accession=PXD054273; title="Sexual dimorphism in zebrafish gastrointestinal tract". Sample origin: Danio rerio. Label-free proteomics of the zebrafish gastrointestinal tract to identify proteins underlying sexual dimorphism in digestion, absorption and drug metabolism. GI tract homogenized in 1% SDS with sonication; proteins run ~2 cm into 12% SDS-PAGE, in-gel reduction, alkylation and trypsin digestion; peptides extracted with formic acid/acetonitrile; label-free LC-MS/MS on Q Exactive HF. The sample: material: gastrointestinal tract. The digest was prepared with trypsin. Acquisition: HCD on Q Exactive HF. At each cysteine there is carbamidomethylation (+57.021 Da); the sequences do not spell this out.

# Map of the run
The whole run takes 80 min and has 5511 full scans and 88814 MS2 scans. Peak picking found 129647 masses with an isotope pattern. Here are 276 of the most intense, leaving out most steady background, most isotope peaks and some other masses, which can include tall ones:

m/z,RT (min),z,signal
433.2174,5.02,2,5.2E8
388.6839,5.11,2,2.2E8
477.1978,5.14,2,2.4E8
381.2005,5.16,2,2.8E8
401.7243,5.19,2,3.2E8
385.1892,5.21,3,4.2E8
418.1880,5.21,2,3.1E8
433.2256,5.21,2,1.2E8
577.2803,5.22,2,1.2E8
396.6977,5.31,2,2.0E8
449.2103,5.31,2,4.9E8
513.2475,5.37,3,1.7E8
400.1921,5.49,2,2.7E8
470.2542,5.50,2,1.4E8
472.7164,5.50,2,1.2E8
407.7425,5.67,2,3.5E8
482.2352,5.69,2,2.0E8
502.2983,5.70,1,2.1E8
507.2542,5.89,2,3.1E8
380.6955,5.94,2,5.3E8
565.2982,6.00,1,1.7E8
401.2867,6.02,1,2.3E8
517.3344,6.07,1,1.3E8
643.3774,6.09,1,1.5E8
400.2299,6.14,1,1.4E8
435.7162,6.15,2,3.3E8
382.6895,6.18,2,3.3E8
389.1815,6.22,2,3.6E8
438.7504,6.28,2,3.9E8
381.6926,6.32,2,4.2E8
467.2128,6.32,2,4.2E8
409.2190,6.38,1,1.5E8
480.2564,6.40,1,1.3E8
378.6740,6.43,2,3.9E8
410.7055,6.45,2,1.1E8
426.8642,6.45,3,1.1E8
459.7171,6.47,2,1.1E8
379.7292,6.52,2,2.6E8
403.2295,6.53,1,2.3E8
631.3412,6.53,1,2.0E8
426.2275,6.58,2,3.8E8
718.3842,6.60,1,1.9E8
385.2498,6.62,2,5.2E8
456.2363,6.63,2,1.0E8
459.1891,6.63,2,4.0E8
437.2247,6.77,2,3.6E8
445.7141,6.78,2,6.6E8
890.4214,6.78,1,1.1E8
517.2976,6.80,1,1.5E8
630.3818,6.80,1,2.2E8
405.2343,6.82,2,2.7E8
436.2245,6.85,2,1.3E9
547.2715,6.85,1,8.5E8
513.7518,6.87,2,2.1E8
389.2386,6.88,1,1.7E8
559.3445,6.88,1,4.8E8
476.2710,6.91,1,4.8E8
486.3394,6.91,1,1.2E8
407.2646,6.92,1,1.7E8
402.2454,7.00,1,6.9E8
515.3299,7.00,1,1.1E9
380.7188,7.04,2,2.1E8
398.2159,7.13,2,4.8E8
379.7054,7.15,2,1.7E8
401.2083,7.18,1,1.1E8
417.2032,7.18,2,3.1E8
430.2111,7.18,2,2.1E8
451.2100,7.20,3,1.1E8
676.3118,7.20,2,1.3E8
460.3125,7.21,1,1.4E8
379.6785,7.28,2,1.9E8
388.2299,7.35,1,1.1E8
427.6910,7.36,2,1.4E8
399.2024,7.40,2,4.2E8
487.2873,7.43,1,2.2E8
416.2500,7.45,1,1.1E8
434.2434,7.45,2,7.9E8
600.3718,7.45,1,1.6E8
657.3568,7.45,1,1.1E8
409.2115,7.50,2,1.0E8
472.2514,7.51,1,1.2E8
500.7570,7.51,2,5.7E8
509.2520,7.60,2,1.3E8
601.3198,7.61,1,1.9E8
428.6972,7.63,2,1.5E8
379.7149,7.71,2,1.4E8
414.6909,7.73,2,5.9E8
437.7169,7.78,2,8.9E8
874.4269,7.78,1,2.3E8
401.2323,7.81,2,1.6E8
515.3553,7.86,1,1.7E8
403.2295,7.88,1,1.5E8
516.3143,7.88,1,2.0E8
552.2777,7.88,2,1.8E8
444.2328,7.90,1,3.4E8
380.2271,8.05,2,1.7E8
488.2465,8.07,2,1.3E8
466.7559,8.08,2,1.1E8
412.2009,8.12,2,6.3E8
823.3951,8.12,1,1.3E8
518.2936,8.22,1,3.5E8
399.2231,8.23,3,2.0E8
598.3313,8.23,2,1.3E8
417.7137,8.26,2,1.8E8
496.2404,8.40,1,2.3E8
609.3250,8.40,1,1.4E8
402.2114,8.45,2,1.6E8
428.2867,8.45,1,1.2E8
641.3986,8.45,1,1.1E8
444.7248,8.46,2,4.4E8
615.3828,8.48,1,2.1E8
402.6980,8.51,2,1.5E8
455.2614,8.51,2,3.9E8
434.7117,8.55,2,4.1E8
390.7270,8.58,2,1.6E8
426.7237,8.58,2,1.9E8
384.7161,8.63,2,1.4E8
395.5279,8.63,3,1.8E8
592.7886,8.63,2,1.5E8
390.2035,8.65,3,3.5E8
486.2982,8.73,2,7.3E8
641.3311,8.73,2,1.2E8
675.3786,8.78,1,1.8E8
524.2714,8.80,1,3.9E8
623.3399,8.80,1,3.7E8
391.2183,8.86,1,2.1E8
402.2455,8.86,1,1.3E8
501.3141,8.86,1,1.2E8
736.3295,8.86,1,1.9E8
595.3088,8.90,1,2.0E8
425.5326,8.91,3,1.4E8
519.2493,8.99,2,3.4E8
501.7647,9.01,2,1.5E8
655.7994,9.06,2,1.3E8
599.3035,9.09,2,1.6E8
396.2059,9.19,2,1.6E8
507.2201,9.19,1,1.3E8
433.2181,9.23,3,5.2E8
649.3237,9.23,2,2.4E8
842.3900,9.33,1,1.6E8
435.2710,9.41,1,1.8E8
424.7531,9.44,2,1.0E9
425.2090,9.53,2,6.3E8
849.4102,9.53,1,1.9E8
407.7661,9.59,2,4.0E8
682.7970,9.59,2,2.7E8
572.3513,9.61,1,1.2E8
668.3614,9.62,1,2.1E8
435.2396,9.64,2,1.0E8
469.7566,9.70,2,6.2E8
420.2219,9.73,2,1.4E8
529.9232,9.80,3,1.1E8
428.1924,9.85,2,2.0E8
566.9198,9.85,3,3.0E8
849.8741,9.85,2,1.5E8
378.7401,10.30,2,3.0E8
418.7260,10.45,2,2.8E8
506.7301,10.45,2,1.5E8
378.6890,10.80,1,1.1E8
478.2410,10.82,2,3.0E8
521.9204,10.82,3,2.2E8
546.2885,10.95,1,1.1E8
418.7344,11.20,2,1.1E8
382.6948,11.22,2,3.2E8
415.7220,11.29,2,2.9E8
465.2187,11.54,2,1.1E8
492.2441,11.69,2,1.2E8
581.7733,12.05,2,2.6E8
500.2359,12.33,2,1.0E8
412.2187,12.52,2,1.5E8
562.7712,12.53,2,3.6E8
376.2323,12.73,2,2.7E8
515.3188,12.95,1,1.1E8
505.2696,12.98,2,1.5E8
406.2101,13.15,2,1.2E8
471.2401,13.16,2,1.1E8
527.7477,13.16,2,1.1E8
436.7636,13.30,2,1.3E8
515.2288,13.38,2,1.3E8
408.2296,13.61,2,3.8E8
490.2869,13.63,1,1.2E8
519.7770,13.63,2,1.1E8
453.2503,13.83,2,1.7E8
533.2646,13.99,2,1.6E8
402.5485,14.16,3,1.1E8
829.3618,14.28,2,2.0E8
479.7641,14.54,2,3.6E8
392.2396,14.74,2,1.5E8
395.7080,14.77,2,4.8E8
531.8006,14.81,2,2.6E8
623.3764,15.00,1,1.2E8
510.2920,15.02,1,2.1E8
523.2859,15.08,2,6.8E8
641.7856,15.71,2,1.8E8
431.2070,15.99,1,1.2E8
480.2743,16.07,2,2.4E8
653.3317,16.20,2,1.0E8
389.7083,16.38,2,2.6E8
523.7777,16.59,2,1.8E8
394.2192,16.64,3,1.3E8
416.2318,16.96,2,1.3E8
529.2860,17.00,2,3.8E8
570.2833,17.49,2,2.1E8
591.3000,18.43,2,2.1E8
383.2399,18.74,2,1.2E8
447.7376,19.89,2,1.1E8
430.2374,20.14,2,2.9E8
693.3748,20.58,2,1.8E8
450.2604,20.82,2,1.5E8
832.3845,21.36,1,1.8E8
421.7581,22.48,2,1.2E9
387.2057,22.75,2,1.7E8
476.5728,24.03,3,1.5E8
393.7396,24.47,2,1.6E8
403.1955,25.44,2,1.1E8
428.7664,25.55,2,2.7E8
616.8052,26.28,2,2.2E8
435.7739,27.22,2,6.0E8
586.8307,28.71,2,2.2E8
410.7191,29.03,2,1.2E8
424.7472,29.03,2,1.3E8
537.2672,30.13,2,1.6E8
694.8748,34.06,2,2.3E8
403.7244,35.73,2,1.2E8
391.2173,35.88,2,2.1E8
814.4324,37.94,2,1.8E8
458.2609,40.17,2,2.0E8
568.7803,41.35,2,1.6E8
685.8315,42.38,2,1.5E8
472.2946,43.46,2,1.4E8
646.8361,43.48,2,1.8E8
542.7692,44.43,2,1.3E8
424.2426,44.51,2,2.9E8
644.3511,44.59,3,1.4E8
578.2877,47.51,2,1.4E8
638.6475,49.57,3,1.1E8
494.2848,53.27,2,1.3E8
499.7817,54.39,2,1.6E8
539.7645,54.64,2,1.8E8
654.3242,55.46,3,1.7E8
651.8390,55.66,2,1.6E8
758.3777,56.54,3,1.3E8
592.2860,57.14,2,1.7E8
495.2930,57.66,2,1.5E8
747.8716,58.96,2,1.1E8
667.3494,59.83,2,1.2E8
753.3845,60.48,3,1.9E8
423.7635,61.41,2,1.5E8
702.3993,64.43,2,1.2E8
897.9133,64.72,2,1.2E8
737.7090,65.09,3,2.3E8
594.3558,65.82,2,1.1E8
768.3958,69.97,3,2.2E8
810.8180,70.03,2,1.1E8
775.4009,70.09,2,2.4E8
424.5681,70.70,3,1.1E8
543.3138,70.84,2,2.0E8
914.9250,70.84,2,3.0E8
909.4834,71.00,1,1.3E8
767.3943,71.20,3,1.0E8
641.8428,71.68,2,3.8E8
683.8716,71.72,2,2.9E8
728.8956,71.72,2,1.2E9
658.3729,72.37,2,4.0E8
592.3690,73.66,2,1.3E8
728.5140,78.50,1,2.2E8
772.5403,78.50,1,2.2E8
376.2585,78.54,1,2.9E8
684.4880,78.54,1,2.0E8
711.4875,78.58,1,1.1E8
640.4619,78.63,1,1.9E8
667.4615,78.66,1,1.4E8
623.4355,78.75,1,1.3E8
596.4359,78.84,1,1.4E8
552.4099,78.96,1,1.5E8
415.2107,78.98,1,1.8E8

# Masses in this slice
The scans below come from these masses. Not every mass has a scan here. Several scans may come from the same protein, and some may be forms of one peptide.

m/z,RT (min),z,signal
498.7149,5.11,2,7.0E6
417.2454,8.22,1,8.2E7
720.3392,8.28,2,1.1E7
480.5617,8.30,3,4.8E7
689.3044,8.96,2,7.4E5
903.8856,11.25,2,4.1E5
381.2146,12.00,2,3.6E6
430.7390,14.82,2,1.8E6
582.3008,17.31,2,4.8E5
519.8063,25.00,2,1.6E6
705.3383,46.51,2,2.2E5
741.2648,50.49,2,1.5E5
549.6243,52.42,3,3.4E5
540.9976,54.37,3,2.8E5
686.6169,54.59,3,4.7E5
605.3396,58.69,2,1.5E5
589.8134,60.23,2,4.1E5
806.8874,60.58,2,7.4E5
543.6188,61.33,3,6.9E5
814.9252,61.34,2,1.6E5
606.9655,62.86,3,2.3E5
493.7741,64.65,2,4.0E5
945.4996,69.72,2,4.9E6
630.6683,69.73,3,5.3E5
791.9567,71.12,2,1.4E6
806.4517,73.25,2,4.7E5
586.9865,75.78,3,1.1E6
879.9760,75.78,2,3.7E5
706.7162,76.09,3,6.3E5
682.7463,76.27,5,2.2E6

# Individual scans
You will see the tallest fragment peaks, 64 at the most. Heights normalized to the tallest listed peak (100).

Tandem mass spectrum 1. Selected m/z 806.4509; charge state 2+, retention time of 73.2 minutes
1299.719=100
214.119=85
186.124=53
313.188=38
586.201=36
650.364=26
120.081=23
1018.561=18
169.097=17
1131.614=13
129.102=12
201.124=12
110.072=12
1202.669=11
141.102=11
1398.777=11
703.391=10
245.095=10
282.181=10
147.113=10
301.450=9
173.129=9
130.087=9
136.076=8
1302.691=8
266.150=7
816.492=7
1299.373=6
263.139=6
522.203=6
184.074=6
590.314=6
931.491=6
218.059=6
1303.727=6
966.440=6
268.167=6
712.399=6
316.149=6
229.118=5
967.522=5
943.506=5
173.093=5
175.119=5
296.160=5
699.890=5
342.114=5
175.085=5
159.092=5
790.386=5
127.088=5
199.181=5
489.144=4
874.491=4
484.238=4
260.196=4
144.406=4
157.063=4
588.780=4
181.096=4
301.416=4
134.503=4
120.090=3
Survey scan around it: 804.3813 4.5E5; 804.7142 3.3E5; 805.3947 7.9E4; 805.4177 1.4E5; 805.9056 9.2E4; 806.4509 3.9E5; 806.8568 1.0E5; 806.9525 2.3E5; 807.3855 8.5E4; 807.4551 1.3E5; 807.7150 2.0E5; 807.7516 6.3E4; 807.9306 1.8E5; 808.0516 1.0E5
Matched peaks:
mz,ion
147.113,y1+ +K
590.314,y5+
703.391,y6+ +L
816.492,y7+ +I
931.491,y8+ +D
1018.561,y9+ +S
1131.614,y10+ +L
1202.669,y11+ +A
1299.719,y12+ +P
650.364,y12++
1398.777,y13+ +V
699.890,y13++
214.119,b2+ +NV
313.188,b3+ +V
129.102,y1-H2O+
130.087,y1-NH3+
296.160,b3-NH3+
186.124,a2+
141.102,int. PA-CO
169.097,int. PA
173.129,int. LS-CO
201.124,int. LS
229.118,int. DI
268.167,int. VPA
282.181,int. PAL
316.149,int. LSD
484.238,int. PALSD
Possible sequences:
- NVVPALSDILQESVK - very strong, 99%

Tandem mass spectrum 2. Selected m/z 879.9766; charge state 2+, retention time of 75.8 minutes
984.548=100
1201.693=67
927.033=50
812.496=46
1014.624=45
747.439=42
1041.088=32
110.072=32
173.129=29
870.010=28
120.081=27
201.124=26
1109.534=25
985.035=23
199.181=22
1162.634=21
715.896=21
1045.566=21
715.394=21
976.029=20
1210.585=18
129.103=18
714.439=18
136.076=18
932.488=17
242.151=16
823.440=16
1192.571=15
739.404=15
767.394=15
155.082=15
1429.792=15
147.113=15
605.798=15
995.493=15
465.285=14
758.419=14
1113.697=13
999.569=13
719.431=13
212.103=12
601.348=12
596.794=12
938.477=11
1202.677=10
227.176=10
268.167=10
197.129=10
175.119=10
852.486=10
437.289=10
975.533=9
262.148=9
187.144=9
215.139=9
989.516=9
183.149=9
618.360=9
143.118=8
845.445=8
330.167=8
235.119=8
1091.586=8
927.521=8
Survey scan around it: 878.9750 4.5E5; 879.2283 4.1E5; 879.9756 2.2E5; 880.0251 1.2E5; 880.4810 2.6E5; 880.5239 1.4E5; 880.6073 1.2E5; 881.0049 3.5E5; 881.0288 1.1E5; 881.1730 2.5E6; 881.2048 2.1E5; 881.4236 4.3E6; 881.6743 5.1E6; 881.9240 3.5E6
Matched peaks:
mz,ion
147.113,y1+ +K
739.404,y6+
852.486,y7+ +I
999.569,y8+ +F
1162.634,y9+ +Y
1429.792,y12+ +PGI
715.394,y12++
201.124,b2+ +TV
330.167,b3+ +E
129.103,y1-H2O+
173.129,a2+
268.167,int. PGI
110.072,H immonium
120.081,F immonium
136.076,Y immonium
715.896,y12++ M+1
Possible sequences:
- TVEPGIYFINHLLDK - strong, 85%

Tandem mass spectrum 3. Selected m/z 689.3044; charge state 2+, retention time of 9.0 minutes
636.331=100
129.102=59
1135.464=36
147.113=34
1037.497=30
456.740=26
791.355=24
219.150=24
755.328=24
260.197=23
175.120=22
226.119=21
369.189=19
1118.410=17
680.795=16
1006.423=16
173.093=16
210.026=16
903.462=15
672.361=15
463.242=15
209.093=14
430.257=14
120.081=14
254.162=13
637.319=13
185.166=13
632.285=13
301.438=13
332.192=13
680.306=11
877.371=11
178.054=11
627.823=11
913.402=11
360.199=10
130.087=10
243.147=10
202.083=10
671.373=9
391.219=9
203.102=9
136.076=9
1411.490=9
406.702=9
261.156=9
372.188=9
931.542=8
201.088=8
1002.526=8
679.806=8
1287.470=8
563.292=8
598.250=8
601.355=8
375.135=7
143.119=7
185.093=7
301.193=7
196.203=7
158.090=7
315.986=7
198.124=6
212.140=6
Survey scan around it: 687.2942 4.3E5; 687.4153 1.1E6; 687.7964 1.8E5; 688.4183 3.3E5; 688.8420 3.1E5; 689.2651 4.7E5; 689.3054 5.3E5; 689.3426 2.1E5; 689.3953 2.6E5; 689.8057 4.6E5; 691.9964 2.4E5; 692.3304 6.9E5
Matched peaks:
mz,ion
147.113,y1+ +K
260.197,y2+ +I
1006.423,y8+
1135.464,y9+ +E
632.285,y10++ +K
243.147,b2+ +NK
372.188,b3+ +E
1118.410,b9+
129.102,y1-H2O+
130.087,y1-NH3+
226.119,b2-NH3+
680.306,precursor-H2O++
680.795,precursor-NH3++
Possible sequences:
- NKEEEDEEDIK - very strong, 99%

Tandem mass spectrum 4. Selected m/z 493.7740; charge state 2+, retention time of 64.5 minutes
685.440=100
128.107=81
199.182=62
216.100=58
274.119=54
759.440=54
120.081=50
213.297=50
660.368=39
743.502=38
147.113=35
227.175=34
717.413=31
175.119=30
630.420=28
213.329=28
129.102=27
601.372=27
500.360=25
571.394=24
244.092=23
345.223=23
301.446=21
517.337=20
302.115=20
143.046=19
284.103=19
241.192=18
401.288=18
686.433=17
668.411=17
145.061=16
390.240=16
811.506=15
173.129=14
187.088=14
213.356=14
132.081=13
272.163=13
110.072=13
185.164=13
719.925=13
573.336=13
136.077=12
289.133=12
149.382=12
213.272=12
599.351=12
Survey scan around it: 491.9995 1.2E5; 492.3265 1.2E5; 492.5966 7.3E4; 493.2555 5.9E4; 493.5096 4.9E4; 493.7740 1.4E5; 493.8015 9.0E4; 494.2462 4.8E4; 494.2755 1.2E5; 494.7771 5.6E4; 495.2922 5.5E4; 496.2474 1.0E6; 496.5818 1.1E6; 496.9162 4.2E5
Matched peaks:
mz,ion
175.119,y1+ +R
401.288,y3+ +LL
500.360,y4+ +V
571.394,y5+ +A
685.440,y6+ +N
302.115,b2+ +DW
668.411,y6-NH3+
284.103,b2-H2O+
274.119,a2+
Possible sequences:
- DWNAVLLR - very strong, 99%

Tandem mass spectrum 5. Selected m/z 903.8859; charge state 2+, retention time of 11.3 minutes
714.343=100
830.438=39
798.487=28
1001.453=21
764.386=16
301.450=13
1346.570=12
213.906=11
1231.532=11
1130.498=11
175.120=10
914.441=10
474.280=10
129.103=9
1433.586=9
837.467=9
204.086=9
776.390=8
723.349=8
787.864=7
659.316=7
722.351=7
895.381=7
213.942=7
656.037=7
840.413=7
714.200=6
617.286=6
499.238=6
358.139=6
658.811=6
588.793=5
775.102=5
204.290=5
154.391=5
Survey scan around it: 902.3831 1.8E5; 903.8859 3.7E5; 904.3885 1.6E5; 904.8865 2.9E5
Matched peaks:
mz,ion
175.120,y1+ +R
617.286,y5+
714.343,y6+ +P
1001.453,y9+ +SAE
1130.498,y10+ +E
1231.532,y11+ +T
1346.570,y12+ +D
1433.586,y13+ +S
895.381,precursor-NH3++
Possible sequences:
- GQSTSDTESAEPPETDR - very strong, 99%

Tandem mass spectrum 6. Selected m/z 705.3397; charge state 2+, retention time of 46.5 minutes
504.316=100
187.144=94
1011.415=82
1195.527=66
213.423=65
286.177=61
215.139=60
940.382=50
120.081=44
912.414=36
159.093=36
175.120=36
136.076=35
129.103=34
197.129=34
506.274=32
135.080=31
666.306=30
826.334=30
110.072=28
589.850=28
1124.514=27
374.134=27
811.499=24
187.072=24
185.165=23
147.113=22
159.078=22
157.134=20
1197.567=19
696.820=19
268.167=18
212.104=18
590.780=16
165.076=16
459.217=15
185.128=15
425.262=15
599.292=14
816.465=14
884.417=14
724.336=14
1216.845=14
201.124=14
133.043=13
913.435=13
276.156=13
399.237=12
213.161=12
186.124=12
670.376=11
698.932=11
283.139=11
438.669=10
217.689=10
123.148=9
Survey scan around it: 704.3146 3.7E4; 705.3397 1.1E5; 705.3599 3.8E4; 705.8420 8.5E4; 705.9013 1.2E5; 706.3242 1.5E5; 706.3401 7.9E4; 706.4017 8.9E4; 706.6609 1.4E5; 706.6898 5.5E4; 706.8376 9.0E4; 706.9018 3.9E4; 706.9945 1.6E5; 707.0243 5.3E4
Matched peaks:
mz,ion
175.120,y1+ +R
506.274,y4+ +PSF
666.306,y5+ +C
826.334,y6+ +C
940.382,y7+ +N
1011.415,y8+ +A
1124.514,y9+ +L
1195.527,y10+ +A
215.139,b2+ +TI
286.177,b3+ +A
197.129,b2-H2O+
268.167,b3-H2O+
187.144,a2+
696.820,precursor-NH3++
157.134,int. IA-CO
185.128,int. IA
120.081,F immonium
133.043,C(cam) immonium
Possible sequences:
- TIALANCCPSFR - very strong, 99%

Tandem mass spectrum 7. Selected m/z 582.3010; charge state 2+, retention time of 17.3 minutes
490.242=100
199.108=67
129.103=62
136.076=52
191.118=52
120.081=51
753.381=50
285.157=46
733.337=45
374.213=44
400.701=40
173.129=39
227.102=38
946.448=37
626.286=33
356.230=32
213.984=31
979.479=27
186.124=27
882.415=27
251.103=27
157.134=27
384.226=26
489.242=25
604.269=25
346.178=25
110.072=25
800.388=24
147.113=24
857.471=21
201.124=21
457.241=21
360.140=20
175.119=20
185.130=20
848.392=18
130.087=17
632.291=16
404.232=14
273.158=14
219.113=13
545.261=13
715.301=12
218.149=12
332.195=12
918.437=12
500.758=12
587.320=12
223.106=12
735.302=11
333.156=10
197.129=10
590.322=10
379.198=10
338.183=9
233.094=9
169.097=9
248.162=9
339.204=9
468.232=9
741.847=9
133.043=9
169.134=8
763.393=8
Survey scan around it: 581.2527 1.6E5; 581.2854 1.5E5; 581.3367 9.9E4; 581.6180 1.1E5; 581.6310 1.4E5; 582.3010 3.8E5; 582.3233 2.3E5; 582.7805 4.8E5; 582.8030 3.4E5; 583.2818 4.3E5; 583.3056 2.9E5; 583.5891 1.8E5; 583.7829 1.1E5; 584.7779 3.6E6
Matched peaks:
mz,ion
147.113,y1+ +K
248.162,y2+ +T
590.322,y6+
753.381,y7+ +Y
882.415,y8+ +E
979.479,y9+ +P
490.242,y9++
185.130,b2+ +LA
129.103,y1-H2O+
130.087,y1-NH3+
157.134,a2+
136.076,Y immonium
Possible sequences:
- LAPEYEAAATK - very strong, 99%

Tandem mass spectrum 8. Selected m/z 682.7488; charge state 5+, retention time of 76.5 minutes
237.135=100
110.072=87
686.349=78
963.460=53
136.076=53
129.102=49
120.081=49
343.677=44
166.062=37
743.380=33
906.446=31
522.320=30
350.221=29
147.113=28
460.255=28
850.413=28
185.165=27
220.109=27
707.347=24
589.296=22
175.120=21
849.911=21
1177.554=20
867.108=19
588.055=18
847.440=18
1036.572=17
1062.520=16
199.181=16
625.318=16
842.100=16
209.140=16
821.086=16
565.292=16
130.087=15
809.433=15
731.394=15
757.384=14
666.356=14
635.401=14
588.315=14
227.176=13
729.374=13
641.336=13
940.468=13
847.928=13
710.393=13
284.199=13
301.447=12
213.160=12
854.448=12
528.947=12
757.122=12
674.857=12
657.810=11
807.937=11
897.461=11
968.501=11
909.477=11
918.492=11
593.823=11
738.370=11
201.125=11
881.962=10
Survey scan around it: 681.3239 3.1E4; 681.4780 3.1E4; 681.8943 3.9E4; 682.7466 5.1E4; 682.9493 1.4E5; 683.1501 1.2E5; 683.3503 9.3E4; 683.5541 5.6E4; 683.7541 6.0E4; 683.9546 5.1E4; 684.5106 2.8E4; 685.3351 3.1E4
Matched peaks:
mz,ion
175.120,y1+ +R
460.255,y4+ +GVE
589.296,y5+ +E
686.349,y6+ +P
343.677,y6++
906.446,y8+ +GY
963.460,y9+ +G
1062.520,y10+ +V
1177.554,y11+ +D
657.810,y12++ +H
707.347,y13++ +V
849.911,y16++ +GID
237.135,b2+ +VH
350.221,b3+ +L
674.857,b13++
743.380,b14++ +H
666.356,b19+++
854.448,b25+++
897.461,y17-H2O++
209.140,a2+
199.181,int. LL-CO
227.176,int. LL
284.199,int. LLG
110.072,H immonium
120.081,F immonium
136.076,Y immonium
850.413,y16++ M+1
Possible sequences:
- VHLGSVFM[+15.9949]PHGLGHLLGIDVHDVGGYPEGVER - very strong, 99%

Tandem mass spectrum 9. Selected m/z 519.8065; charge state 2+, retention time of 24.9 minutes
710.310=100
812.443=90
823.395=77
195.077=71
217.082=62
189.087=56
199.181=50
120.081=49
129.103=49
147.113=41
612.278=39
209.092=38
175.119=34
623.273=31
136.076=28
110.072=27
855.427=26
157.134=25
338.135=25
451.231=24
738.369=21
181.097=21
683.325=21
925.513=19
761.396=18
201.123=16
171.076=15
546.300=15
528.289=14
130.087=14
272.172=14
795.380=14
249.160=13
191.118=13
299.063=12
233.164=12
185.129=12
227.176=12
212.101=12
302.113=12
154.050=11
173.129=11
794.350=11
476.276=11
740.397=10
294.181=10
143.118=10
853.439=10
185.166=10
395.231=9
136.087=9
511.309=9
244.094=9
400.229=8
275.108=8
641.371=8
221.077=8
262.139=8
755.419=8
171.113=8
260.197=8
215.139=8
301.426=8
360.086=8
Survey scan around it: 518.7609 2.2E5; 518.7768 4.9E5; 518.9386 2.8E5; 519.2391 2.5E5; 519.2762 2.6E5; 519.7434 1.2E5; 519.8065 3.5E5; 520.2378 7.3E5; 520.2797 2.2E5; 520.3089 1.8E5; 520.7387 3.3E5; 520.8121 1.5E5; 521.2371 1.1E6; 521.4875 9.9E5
Matched peaks:
mz,ion
175.119,y1+ +R
272.172,y2+ +P
400.229,y3+ +Q
528.289,y4+ +Q
641.371,y5+ +L
755.419,y6+ +N
812.443,y7+ +G
925.513,y8+ +L
227.176,b2+ +IL
199.181,a2+
Possible sequences:
- ILGNLQQPR - very strong, 99%

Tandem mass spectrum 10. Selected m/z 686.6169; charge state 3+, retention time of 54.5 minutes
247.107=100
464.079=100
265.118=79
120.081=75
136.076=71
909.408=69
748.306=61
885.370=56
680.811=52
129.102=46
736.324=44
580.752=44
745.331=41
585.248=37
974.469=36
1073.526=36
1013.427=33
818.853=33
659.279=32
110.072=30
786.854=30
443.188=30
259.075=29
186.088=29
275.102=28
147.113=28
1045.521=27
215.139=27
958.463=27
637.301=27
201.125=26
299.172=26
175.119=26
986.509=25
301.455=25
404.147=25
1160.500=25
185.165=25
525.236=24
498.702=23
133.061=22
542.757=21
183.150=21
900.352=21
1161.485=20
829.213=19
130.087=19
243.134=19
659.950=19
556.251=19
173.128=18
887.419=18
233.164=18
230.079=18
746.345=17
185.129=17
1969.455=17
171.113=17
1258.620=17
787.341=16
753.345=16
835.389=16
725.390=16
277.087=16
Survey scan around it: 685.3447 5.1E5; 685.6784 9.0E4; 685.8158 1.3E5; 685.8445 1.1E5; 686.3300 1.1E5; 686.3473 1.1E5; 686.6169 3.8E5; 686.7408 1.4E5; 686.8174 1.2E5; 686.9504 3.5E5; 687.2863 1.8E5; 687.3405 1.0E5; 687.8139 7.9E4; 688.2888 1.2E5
Matched peaks:
mz,ion
175.119,y1+ +R
585.248,y4+ +CYS
748.306,y5+ +Y
885.370,y6+ +H
443.188,y6++
1013.427,y7+ +Q
1160.500,y8+ +F
580.752,y8++
637.301,y9++ +L
680.811,y10++ +S
745.331,y11++ +E
818.853,y12++ +M[+15.9949]
498.702,y7-NH3++
736.324,y11-H2O++
786.854,y12-CH4SO++
275.102,b2-H2O+
404.147,b3-H2O+
265.118,a2+
173.128,int. SL-CO
201.125,int. SL
259.075,int. EM[+15.9949]-H2O
277.087,int. EM[+15.9949]
110.072,H immonium
120.081,F immonium
136.076,Y immonium
Possible sequences:
- EYEM[+15.9949]ESLFQHYCYSR - very strong, 99%

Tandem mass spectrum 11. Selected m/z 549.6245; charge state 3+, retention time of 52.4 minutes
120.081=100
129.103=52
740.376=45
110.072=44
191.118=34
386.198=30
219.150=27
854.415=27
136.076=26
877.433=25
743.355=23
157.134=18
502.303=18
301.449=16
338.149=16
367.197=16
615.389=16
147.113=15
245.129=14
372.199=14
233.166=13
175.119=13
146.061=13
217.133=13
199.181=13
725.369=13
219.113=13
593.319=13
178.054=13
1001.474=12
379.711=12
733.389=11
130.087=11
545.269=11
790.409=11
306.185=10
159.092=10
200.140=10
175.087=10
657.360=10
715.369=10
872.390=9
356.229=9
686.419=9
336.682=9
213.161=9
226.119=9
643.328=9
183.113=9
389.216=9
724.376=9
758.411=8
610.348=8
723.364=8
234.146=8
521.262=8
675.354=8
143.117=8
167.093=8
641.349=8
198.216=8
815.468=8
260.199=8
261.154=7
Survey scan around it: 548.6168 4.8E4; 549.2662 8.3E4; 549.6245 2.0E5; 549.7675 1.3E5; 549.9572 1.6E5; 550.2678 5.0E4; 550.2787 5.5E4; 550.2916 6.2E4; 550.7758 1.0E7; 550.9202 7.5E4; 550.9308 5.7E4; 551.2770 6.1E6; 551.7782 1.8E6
Matched peaks:
mz,ion
147.113,y1+ +K
389.216,y3+ +NQ
502.303,y4+ +L
615.389,y5+ +L
686.419,y6+ +A
815.468,y7+ +E
593.319,y10++ +PIC
657.360,y11++ +K
219.113,b2+ +AF
129.103,y1-H2O+
130.087,y1-NH3+
191.118,a2+
120.081,F immonium
Possible sequences:
- AFDKPICEALLNQK - very strong, 99%

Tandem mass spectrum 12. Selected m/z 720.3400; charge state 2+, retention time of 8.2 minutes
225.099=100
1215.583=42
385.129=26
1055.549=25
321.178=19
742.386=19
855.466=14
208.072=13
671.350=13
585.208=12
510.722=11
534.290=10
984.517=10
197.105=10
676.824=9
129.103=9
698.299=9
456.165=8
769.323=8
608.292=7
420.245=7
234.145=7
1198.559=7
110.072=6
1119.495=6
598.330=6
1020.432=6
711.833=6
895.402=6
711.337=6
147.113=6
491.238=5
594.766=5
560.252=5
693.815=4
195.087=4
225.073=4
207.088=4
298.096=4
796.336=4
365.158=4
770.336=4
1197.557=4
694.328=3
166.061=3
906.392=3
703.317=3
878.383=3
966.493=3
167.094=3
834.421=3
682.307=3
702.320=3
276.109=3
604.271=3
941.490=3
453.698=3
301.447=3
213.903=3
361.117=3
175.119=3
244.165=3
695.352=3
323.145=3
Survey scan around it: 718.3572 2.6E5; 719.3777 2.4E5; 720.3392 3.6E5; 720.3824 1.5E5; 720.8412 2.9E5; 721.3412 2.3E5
Matched peaks:
mz,ion
147.113,y1+ +K
234.145,y2+ +S
321.178,y3+ +S
420.245,y4+ +V
534.290,y5+ +N
671.350,y6+ +H
742.386,y7+ +A
855.466,y8+ +I
984.517,y9+ +E
1055.549,y10+ +A
1215.583,y11+ +C
608.292,y11++
676.824,y12++ +H
225.099,b2+ +SH
385.129,b3+ +C
456.165,b4+ +A
585.208,b5+ +E
698.299,b6+ +I
769.323,b7+ +A
906.392,b8+ +H
453.698,b8++
1020.432,b9+ +N
510.722,b9++
1119.495,b10+ +V
560.252,b10++
129.103,y1-H2O+
966.493,y9-H2O+
1197.557,y11-H2O+
1198.559,y11-NH3+
207.088,b2-H2O+
594.766,b11-H2O++
197.105,a2+
711.337,precursor-H2O++
711.833,precursor-NH3++
298.096,int. HC
323.145,int. AHN
361.117,int. CAE
110.072,H immonium
Possible sequences:
- SHCAEIAHNVSSK - very strong, 99%

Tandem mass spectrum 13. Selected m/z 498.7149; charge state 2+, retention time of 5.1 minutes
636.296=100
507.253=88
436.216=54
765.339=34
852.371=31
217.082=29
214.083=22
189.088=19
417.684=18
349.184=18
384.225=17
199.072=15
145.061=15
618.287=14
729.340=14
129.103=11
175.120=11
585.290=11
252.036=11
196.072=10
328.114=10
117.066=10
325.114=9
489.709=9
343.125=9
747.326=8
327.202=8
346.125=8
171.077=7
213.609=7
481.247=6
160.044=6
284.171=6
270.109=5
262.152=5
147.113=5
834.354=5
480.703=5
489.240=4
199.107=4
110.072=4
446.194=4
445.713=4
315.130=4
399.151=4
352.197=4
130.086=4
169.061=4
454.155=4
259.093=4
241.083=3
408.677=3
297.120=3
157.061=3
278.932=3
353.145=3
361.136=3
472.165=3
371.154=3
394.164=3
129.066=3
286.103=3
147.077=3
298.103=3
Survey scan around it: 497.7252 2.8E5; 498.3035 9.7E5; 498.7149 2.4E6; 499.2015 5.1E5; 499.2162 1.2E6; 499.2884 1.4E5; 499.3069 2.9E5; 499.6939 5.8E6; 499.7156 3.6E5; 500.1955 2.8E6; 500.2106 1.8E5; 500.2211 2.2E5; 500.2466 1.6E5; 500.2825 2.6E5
Matched peaks:
mz,ion
175.120,y1+ +R
262.152,y2+ +S
349.184,y3+ +S
436.216,y4+ +S
507.253,y5+ +A
636.296,y6+ +E
765.339,y7+ +E
852.371,y8+ +S
145.061,b2+ +GS
361.136,b4+ +SE
489.240,y5-H2O+
618.287,y6-H2O+
747.326,y7-H2O+
834.354,y8-H2O+
417.684,y8-H2O++
214.083,b3-H2O+
343.125,b4-H2O+
472.165,b5-H2O+
117.066,a2+
489.709,precursor-H2O++
189.088,int. SE-CO
199.072,int. SE-H2O
217.082,int. SE
241.083,int. EE-H2O
259.093,int. EE
328.114,int. SEE-H2O
346.125,int. SEE
Possible sequences:
- GSSEEASSSR - very strong, 99%

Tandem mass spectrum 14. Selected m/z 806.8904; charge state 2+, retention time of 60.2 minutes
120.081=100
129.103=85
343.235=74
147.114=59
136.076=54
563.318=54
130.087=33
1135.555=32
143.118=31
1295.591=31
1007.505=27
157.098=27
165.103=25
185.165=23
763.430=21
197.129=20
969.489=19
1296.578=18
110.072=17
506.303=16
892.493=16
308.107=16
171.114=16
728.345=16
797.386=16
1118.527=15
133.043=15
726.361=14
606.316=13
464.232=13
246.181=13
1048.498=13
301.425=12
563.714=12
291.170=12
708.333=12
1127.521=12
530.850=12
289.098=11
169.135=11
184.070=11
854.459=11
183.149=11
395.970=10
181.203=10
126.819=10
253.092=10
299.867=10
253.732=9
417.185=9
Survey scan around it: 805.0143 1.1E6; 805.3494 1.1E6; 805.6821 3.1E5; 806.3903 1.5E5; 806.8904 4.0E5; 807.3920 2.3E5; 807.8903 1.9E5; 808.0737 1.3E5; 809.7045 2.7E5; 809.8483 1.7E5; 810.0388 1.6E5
Matched peaks:
mz,ion
147.114,y1+ +K
246.181,y2+ +V
343.235,y3+ +P
506.303,y4+ +Y
563.318,y5+ +G
763.430,y7+ +SI
892.493,y8+ +E
1007.505,y9+ +D
1135.555,y10+ +Q
1295.591,y11+ +C
171.114,b2+ +GI
129.103,y1-H2O+
130.087,y1-NH3+
1118.527,y10-NH3+
143.118,a2+
169.135,int. PV-CO
197.129,int. PV
289.098,int. CQ
308.107,int. FC
120.081,F immonium
133.043,C(cam) immonium
136.076,Y immonium
Possible sequences:
- GIFCQDESIGYPVK - very strong, 99%

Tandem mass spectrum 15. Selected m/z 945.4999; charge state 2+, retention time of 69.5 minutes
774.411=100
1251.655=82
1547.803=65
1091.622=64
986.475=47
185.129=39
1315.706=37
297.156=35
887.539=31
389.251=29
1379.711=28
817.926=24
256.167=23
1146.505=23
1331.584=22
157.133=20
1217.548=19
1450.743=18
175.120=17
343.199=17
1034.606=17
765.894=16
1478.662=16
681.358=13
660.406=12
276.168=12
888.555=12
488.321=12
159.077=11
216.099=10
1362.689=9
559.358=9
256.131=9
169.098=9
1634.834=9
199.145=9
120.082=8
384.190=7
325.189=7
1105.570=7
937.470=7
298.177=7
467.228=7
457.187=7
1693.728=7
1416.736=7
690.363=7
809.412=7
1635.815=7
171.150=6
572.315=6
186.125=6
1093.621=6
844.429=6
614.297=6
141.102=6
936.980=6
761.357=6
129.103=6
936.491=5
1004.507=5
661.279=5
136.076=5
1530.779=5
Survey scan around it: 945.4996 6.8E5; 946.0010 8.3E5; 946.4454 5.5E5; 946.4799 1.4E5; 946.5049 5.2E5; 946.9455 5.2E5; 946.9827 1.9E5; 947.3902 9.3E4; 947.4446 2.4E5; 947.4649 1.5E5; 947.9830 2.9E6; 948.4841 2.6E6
Matched peaks:
mz,ion
175.120,y1+ +R
276.168,y2+ +T
389.251,y3+ +L
488.321,y4+ +V
559.358,y5+ +A
660.406,y6+ +T
887.539,y8+ +IN
1034.606,y9+ +F
1091.622,y10+ +G
1251.655,y11+ +C
1379.711,y12+ +Q
690.363,y12++
1450.743,y13+ +A
1547.803,y14+ +P
774.411,y14++
1634.834,y15+ +S
817.926,y15++
185.129,b2+ +AL
256.167,b3+ +A
343.199,b4+ +S
1362.689,y12-NH3+
681.358,y12-H2O++
1530.779,y14-NH3+
765.894,y14-NH3++
809.412,y15-NH3++
844.429,y16-H2O++
325.189,b4-H2O+
157.133,a2+
936.491,precursor-H2O++
936.980,precursor-NH3++
141.102,int. PA-CO
159.077,int. AS
169.098,int. PA
216.099,int. NT
256.131,int. ASP
297.156,int. PAQ
384.190,int. SPAQ
457.187,int. PAQC
661.279,int. PAQCGF
120.082,F immonium
Possible sequences:
- ALASPAQCGFINTAVLTR - very strong, 99%

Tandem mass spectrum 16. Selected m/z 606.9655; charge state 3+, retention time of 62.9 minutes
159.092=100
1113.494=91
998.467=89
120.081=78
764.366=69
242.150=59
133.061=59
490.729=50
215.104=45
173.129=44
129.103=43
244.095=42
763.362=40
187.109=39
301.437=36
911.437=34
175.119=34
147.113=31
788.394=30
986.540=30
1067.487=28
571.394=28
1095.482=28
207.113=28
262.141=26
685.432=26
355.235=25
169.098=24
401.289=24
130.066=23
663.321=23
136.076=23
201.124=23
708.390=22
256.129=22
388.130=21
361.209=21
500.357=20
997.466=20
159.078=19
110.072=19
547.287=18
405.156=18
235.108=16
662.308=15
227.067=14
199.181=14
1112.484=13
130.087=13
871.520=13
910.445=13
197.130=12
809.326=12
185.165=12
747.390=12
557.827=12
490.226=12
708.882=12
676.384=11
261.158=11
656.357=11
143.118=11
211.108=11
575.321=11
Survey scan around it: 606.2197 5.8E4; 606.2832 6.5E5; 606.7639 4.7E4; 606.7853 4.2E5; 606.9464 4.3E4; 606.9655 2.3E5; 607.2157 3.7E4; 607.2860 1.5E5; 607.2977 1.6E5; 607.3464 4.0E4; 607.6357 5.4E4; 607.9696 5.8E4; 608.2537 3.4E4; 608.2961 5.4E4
Compared with scan 4, this peptide measures about 832.34 Da heavier. The peaks in common include that scan's y1+, y3+, y4+, y5+ and y6+.
Matched peaks:
mz,ion
175.119,y1+ +R
401.289,y3+ +LL
500.357,y4+ +V
571.394,y5+ +A
685.432,y6+ +N
871.520,y7+ +W
986.540,y8+ +D
557.827,y9++ +K
708.390,y12++ +TAE
788.394,y13++ +C
244.095,b2+ +DQ
227.067,b2-NH3+
159.092,W immonium
Possible sequences:
- DQCTAEKDWNAVLLR - very strong, 99%

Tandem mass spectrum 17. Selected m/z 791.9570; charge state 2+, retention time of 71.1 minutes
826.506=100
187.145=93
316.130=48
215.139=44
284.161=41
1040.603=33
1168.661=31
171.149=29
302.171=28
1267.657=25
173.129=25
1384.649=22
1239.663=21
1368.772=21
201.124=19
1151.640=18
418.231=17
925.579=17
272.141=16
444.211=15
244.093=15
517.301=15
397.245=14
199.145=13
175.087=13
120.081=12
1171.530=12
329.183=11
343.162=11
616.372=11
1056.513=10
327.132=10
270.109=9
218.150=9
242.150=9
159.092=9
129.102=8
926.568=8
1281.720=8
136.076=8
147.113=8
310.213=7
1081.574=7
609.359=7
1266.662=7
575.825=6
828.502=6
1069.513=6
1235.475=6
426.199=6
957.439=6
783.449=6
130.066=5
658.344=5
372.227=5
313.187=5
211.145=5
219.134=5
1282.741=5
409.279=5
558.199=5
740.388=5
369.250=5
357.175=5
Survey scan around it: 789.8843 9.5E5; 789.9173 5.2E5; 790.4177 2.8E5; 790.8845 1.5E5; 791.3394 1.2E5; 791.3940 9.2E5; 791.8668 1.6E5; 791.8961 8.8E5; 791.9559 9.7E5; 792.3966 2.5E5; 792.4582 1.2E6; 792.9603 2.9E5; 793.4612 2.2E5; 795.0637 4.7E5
Matched peaks:
mz,ion
147.113,y1+ +K
218.150,y2+ +A
418.231,y4+ +AE
517.301,y5+ +V
616.372,y6+ +V
826.506,y8+ +PI
925.579,y9+ +V
1040.603,y10+ +D
1168.661,y11+ +Q
1368.772,y13+ +SI
215.139,b2+ +TI
302.171,b3+ +S
658.344,b6+ +IQD
129.102,y1-H2O+
201.124,y2-NH3+
329.183,y3-H2O+
1151.640,y11-NH3+
575.825,y11-H2O++
284.161,b3-H2O+
397.245,b4-H2O+
740.388,b7-NH3+
187.145,a2+
783.449,precursor-NH3++
171.149,int. VV-CO
199.145,int. VV
211.145,int. PI
242.150,int. IQ
244.093,int. QD
310.213,int. VPI
343.162,int. QDV
409.279,int. VPIV
444.211,int. SIQD
609.359,int. PIVVAE
Possible sequences:
- TISIQDVPIVVAEAK - very strong, 99%

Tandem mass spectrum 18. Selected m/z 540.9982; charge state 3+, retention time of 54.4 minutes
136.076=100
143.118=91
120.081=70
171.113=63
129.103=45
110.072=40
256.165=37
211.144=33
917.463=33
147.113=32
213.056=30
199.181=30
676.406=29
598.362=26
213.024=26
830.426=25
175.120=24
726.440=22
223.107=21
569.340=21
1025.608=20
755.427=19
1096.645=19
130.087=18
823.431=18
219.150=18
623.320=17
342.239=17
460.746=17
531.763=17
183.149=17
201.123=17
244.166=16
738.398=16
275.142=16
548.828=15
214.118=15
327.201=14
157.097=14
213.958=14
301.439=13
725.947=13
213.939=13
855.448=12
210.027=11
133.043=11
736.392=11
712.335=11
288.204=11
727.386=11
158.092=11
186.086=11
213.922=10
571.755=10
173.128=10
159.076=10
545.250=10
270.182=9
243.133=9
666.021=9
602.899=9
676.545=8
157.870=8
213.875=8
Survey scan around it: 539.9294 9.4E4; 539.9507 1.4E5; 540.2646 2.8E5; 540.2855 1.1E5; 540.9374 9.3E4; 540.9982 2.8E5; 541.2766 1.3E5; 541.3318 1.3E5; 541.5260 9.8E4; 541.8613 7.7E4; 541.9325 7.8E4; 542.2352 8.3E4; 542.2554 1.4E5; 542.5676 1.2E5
Matched peaks: none made
Possible sequences: unassigned

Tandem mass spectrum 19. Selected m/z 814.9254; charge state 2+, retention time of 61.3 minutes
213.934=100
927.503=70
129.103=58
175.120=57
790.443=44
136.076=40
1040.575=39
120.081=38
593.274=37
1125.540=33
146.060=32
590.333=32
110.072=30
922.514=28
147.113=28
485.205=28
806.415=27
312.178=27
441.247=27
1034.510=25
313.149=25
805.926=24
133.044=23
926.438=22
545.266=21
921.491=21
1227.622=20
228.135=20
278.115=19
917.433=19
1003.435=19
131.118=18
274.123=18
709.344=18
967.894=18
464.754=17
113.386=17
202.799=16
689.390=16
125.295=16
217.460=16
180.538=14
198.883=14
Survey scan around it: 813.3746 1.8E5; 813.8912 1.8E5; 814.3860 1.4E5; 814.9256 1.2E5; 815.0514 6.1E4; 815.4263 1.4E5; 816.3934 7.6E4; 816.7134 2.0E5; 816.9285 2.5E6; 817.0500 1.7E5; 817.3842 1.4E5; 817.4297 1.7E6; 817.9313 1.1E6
Matched peaks:
mz,ion
175.120,y1+ +R
590.333,y5+
689.390,y6+ +V
790.443,y7+ +T
927.503,y8+ +H
1040.575,y9+ +L
274.123,b2+ +LC
805.926,precursor-H2O++
806.415,precursor-NH3++
110.072,H immonium
133.044,C(cam) immonium
Possible sequences:
- LCDSLLHTVSNITR - very strong, 98%

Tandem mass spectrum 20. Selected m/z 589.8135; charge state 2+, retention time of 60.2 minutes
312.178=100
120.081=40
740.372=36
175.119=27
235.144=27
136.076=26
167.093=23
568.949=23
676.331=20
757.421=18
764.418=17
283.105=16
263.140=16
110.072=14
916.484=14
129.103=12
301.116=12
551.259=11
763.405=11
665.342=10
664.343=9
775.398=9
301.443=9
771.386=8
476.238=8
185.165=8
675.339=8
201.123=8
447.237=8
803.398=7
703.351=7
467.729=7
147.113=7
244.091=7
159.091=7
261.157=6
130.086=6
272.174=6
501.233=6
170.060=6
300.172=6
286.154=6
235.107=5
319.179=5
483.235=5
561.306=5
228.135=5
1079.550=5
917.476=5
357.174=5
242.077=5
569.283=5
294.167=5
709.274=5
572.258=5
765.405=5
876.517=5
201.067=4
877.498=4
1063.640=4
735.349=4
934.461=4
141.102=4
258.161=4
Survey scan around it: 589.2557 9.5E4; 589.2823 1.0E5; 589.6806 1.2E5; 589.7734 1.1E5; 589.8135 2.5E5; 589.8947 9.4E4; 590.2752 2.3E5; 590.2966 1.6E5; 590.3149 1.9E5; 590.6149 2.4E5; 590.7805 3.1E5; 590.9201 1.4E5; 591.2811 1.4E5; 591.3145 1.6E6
Matched peaks:
mz,ion
147.113,y1+ +K
261.157,y2+ +N
447.237,y3+ +W
675.339,y5+ +DI
803.398,y6+ +Q
916.484,y7+ +I
1079.550,y8+ +Y
263.140,b2+ +VY
129.103,y1-H2O+
130.086,y1-NH3+
235.144,a2+
136.076,Y immonium
159.091,W immonium
Possible sequences:
- VYIQDIWNK - very strong, 99%

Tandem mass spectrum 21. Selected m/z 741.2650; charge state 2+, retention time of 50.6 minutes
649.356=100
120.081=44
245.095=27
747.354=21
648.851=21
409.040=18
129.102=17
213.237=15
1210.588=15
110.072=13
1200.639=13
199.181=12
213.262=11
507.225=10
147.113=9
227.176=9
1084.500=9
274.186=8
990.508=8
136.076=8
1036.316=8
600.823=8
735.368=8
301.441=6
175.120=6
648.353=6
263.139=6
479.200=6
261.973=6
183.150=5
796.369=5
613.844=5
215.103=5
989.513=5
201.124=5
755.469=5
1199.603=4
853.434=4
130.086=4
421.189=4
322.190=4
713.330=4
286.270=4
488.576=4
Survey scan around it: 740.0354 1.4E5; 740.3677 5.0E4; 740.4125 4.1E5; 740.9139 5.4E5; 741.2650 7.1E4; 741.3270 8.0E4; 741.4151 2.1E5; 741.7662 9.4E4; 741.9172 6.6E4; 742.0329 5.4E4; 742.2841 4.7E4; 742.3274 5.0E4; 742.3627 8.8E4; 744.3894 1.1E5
Matched peaks: none made
Possible sequences: unknown

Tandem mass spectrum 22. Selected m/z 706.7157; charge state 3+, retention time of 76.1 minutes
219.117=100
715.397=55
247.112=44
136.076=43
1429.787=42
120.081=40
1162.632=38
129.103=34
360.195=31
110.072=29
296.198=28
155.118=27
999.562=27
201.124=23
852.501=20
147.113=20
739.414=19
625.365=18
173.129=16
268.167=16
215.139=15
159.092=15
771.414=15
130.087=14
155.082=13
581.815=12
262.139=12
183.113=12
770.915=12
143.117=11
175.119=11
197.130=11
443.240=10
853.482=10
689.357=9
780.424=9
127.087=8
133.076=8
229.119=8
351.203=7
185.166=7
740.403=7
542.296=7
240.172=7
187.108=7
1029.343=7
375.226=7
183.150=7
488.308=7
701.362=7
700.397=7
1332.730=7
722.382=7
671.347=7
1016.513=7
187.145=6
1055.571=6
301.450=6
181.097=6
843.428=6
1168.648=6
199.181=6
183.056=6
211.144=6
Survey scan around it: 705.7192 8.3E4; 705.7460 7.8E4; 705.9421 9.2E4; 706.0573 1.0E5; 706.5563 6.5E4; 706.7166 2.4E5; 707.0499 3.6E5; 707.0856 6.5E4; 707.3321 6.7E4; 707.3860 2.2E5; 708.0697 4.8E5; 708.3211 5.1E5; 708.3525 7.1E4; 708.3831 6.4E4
Against scan 2, the neutral mass is about 359.19 Da heavier. Shared peaks include scan 2's y1+, y6+, y7+, y8+, y9+, y12+ and y12++. Shifted by that mass: that scan's b3+ to 689.357 (b6+ here).
Matched peaks:
mz,ion
147.113,y1+ +K
262.139,y2+ +D
375.226,y3+ +L
488.308,y4+ +L
625.365,y5+ +H
739.414,y6+ +N
852.501,y7+ +I
999.562,y8+ +F
1162.632,y9+ +Y
581.815,y9++
1332.730,y11+ +GI
1429.787,y12+ +P
715.397,y12++
247.112,b2+ +M[+15.9949]V
360.195,b3+ +L
689.357,b6+ +TVE
843.428,b8+ +PG
129.103,y1-H2O+
130.087,y1-NH3+
722.382,y6-NH3+
770.915,y13-H2O++
183.113,b2-CH4SO+
296.198,b3-CH4SO+
542.296,b5-H2O+
671.347,b6-H2O+
1055.571,b10-CH4SO+
219.117,a2+
127.087,int. PG-CO
155.082,int. PG
173.129,int. TV-CO
187.145,int. LT-CO
197.130,int. LT-H2O
201.124,int. TV
215.139,int. LT
229.119,int. VE
268.167,int. PGI
110.072,H immonium
120.081,F immonium
136.076,Y immonium
771.414,y13-H2O++ M+1
Possible sequences:
- M[+15.9949]VLTVEPGIYFINHLLDK - very strong, 99%

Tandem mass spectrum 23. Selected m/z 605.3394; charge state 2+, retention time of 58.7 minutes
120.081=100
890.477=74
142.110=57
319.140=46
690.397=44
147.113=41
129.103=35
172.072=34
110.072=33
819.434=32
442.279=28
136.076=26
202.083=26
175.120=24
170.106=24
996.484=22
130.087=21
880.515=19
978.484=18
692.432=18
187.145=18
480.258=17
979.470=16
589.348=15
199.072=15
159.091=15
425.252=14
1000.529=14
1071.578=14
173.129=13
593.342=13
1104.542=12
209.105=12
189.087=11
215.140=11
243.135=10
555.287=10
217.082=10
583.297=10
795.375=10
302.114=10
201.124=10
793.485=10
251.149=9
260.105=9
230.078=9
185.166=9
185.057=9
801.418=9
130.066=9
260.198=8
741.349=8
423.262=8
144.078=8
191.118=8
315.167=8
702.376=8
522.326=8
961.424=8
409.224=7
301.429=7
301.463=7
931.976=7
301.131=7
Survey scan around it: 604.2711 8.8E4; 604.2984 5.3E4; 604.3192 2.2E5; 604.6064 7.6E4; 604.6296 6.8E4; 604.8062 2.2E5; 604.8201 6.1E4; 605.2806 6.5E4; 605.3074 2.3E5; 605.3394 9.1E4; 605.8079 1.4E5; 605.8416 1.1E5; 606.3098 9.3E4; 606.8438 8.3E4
Matched peaks:
mz,ion
147.113,y1+ +K
260.198,y2+ +L
423.262,y3+ +Y
522.326,y4+ +V
692.432,y6+ +GL
793.485,y7+ +T
880.515,y8+ +S
217.082,b2+ +ES
129.103,y1-H2O+
130.087,y1-NH3+
199.072,b2-H2O+
189.087,a2+
136.076,Y immonium
Possible sequences:
- ESLSTGLVYLK - very strong, 99%

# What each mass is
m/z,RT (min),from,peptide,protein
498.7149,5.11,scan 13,GSSEEASSSR,mfsd10
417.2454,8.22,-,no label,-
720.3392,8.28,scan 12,SHCAEIAHNVSSK,rpl32
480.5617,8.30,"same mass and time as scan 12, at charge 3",SHCAEIAHNVSSK,rpl32
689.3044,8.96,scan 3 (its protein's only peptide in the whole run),NKEEEDEEDIK,slc23a1 (rests on one peptide)
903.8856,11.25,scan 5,GQSTSDTESAEPPETDR,pnpla6
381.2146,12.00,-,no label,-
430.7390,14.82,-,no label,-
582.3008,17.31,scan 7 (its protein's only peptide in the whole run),LAPEYEAAATK,pdia7 (rests on one peptide)
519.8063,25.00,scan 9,ILGNLQQPR,pnpla6
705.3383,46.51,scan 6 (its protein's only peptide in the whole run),TIALANCCPSFR,exoc3l2b (rests on one peptide)
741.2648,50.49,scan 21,no label,-
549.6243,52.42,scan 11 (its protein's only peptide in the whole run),AFDKPICEALLNQK,neil1 (rests on one peptide)
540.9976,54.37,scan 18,no label,-
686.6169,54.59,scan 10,EYEM[+15.9949]ESLFQHYCYSR,pepd
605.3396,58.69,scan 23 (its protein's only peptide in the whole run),ESLSTGLVYLK,mtdhb (rests on one peptide)
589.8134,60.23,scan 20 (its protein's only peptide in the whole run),VYIQDIWNK,trpm4a (rests on one peptide)
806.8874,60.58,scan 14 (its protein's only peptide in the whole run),GIFCQDESIGYPVK,plpp2b (rests on one peptide)
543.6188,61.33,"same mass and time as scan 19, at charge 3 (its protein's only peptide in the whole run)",LCDSLLHTVSNITR,tmem179b (rests on one peptide)
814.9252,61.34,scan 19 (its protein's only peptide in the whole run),LCDSLLHTVSNITR,tmem179b (rests on one peptide)
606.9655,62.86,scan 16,DQCTAEKDWNAVLLR,gale
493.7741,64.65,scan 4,DWNAVLLR,gale
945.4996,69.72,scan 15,ALASPAQCGFINTAVLTR,pepd
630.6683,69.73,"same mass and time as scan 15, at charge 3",ALASPAQCGFINTAVLTR,pepd
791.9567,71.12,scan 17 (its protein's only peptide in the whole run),TISIQDVPIVVAEAK,itga6l (rests on one peptide)
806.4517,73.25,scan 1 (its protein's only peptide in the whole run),NVVPALSDILQESVK,atp6v1h (rests on one peptide)
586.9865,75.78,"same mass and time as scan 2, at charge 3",TVEPGIYFINHLLDK,pepd
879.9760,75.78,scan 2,TVEPGIYFINHLLDK,pepd
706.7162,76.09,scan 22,M[+15.9949]VLTVEPGIYFINHLLDK,pepd
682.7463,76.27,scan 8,VHLGSVFM[+15.9949]PHGLGHLLGIDVHDVGGYPEGVER,pepd

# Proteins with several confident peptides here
- Scans 2, 8, 10, 15 and 22: 5 peptides of Xaa-Pro dipeptidase (pepd, Q7SXT5). These scans cover residues 220-234, 358-389 and 408-443 of its 496 residues.
- Scans 4 and 16: 2 peptides of UDP-glucose 4-epimerase (gale, F1Q5H4). These scans cover residues 170-184 of its 350 residues.
- Scans 5 and 9: 2 peptides of lysophospholipase (pnpla6, A0A8M2B6R2). These scans cover residues 2-18 and 705-713 of its 1343 residues.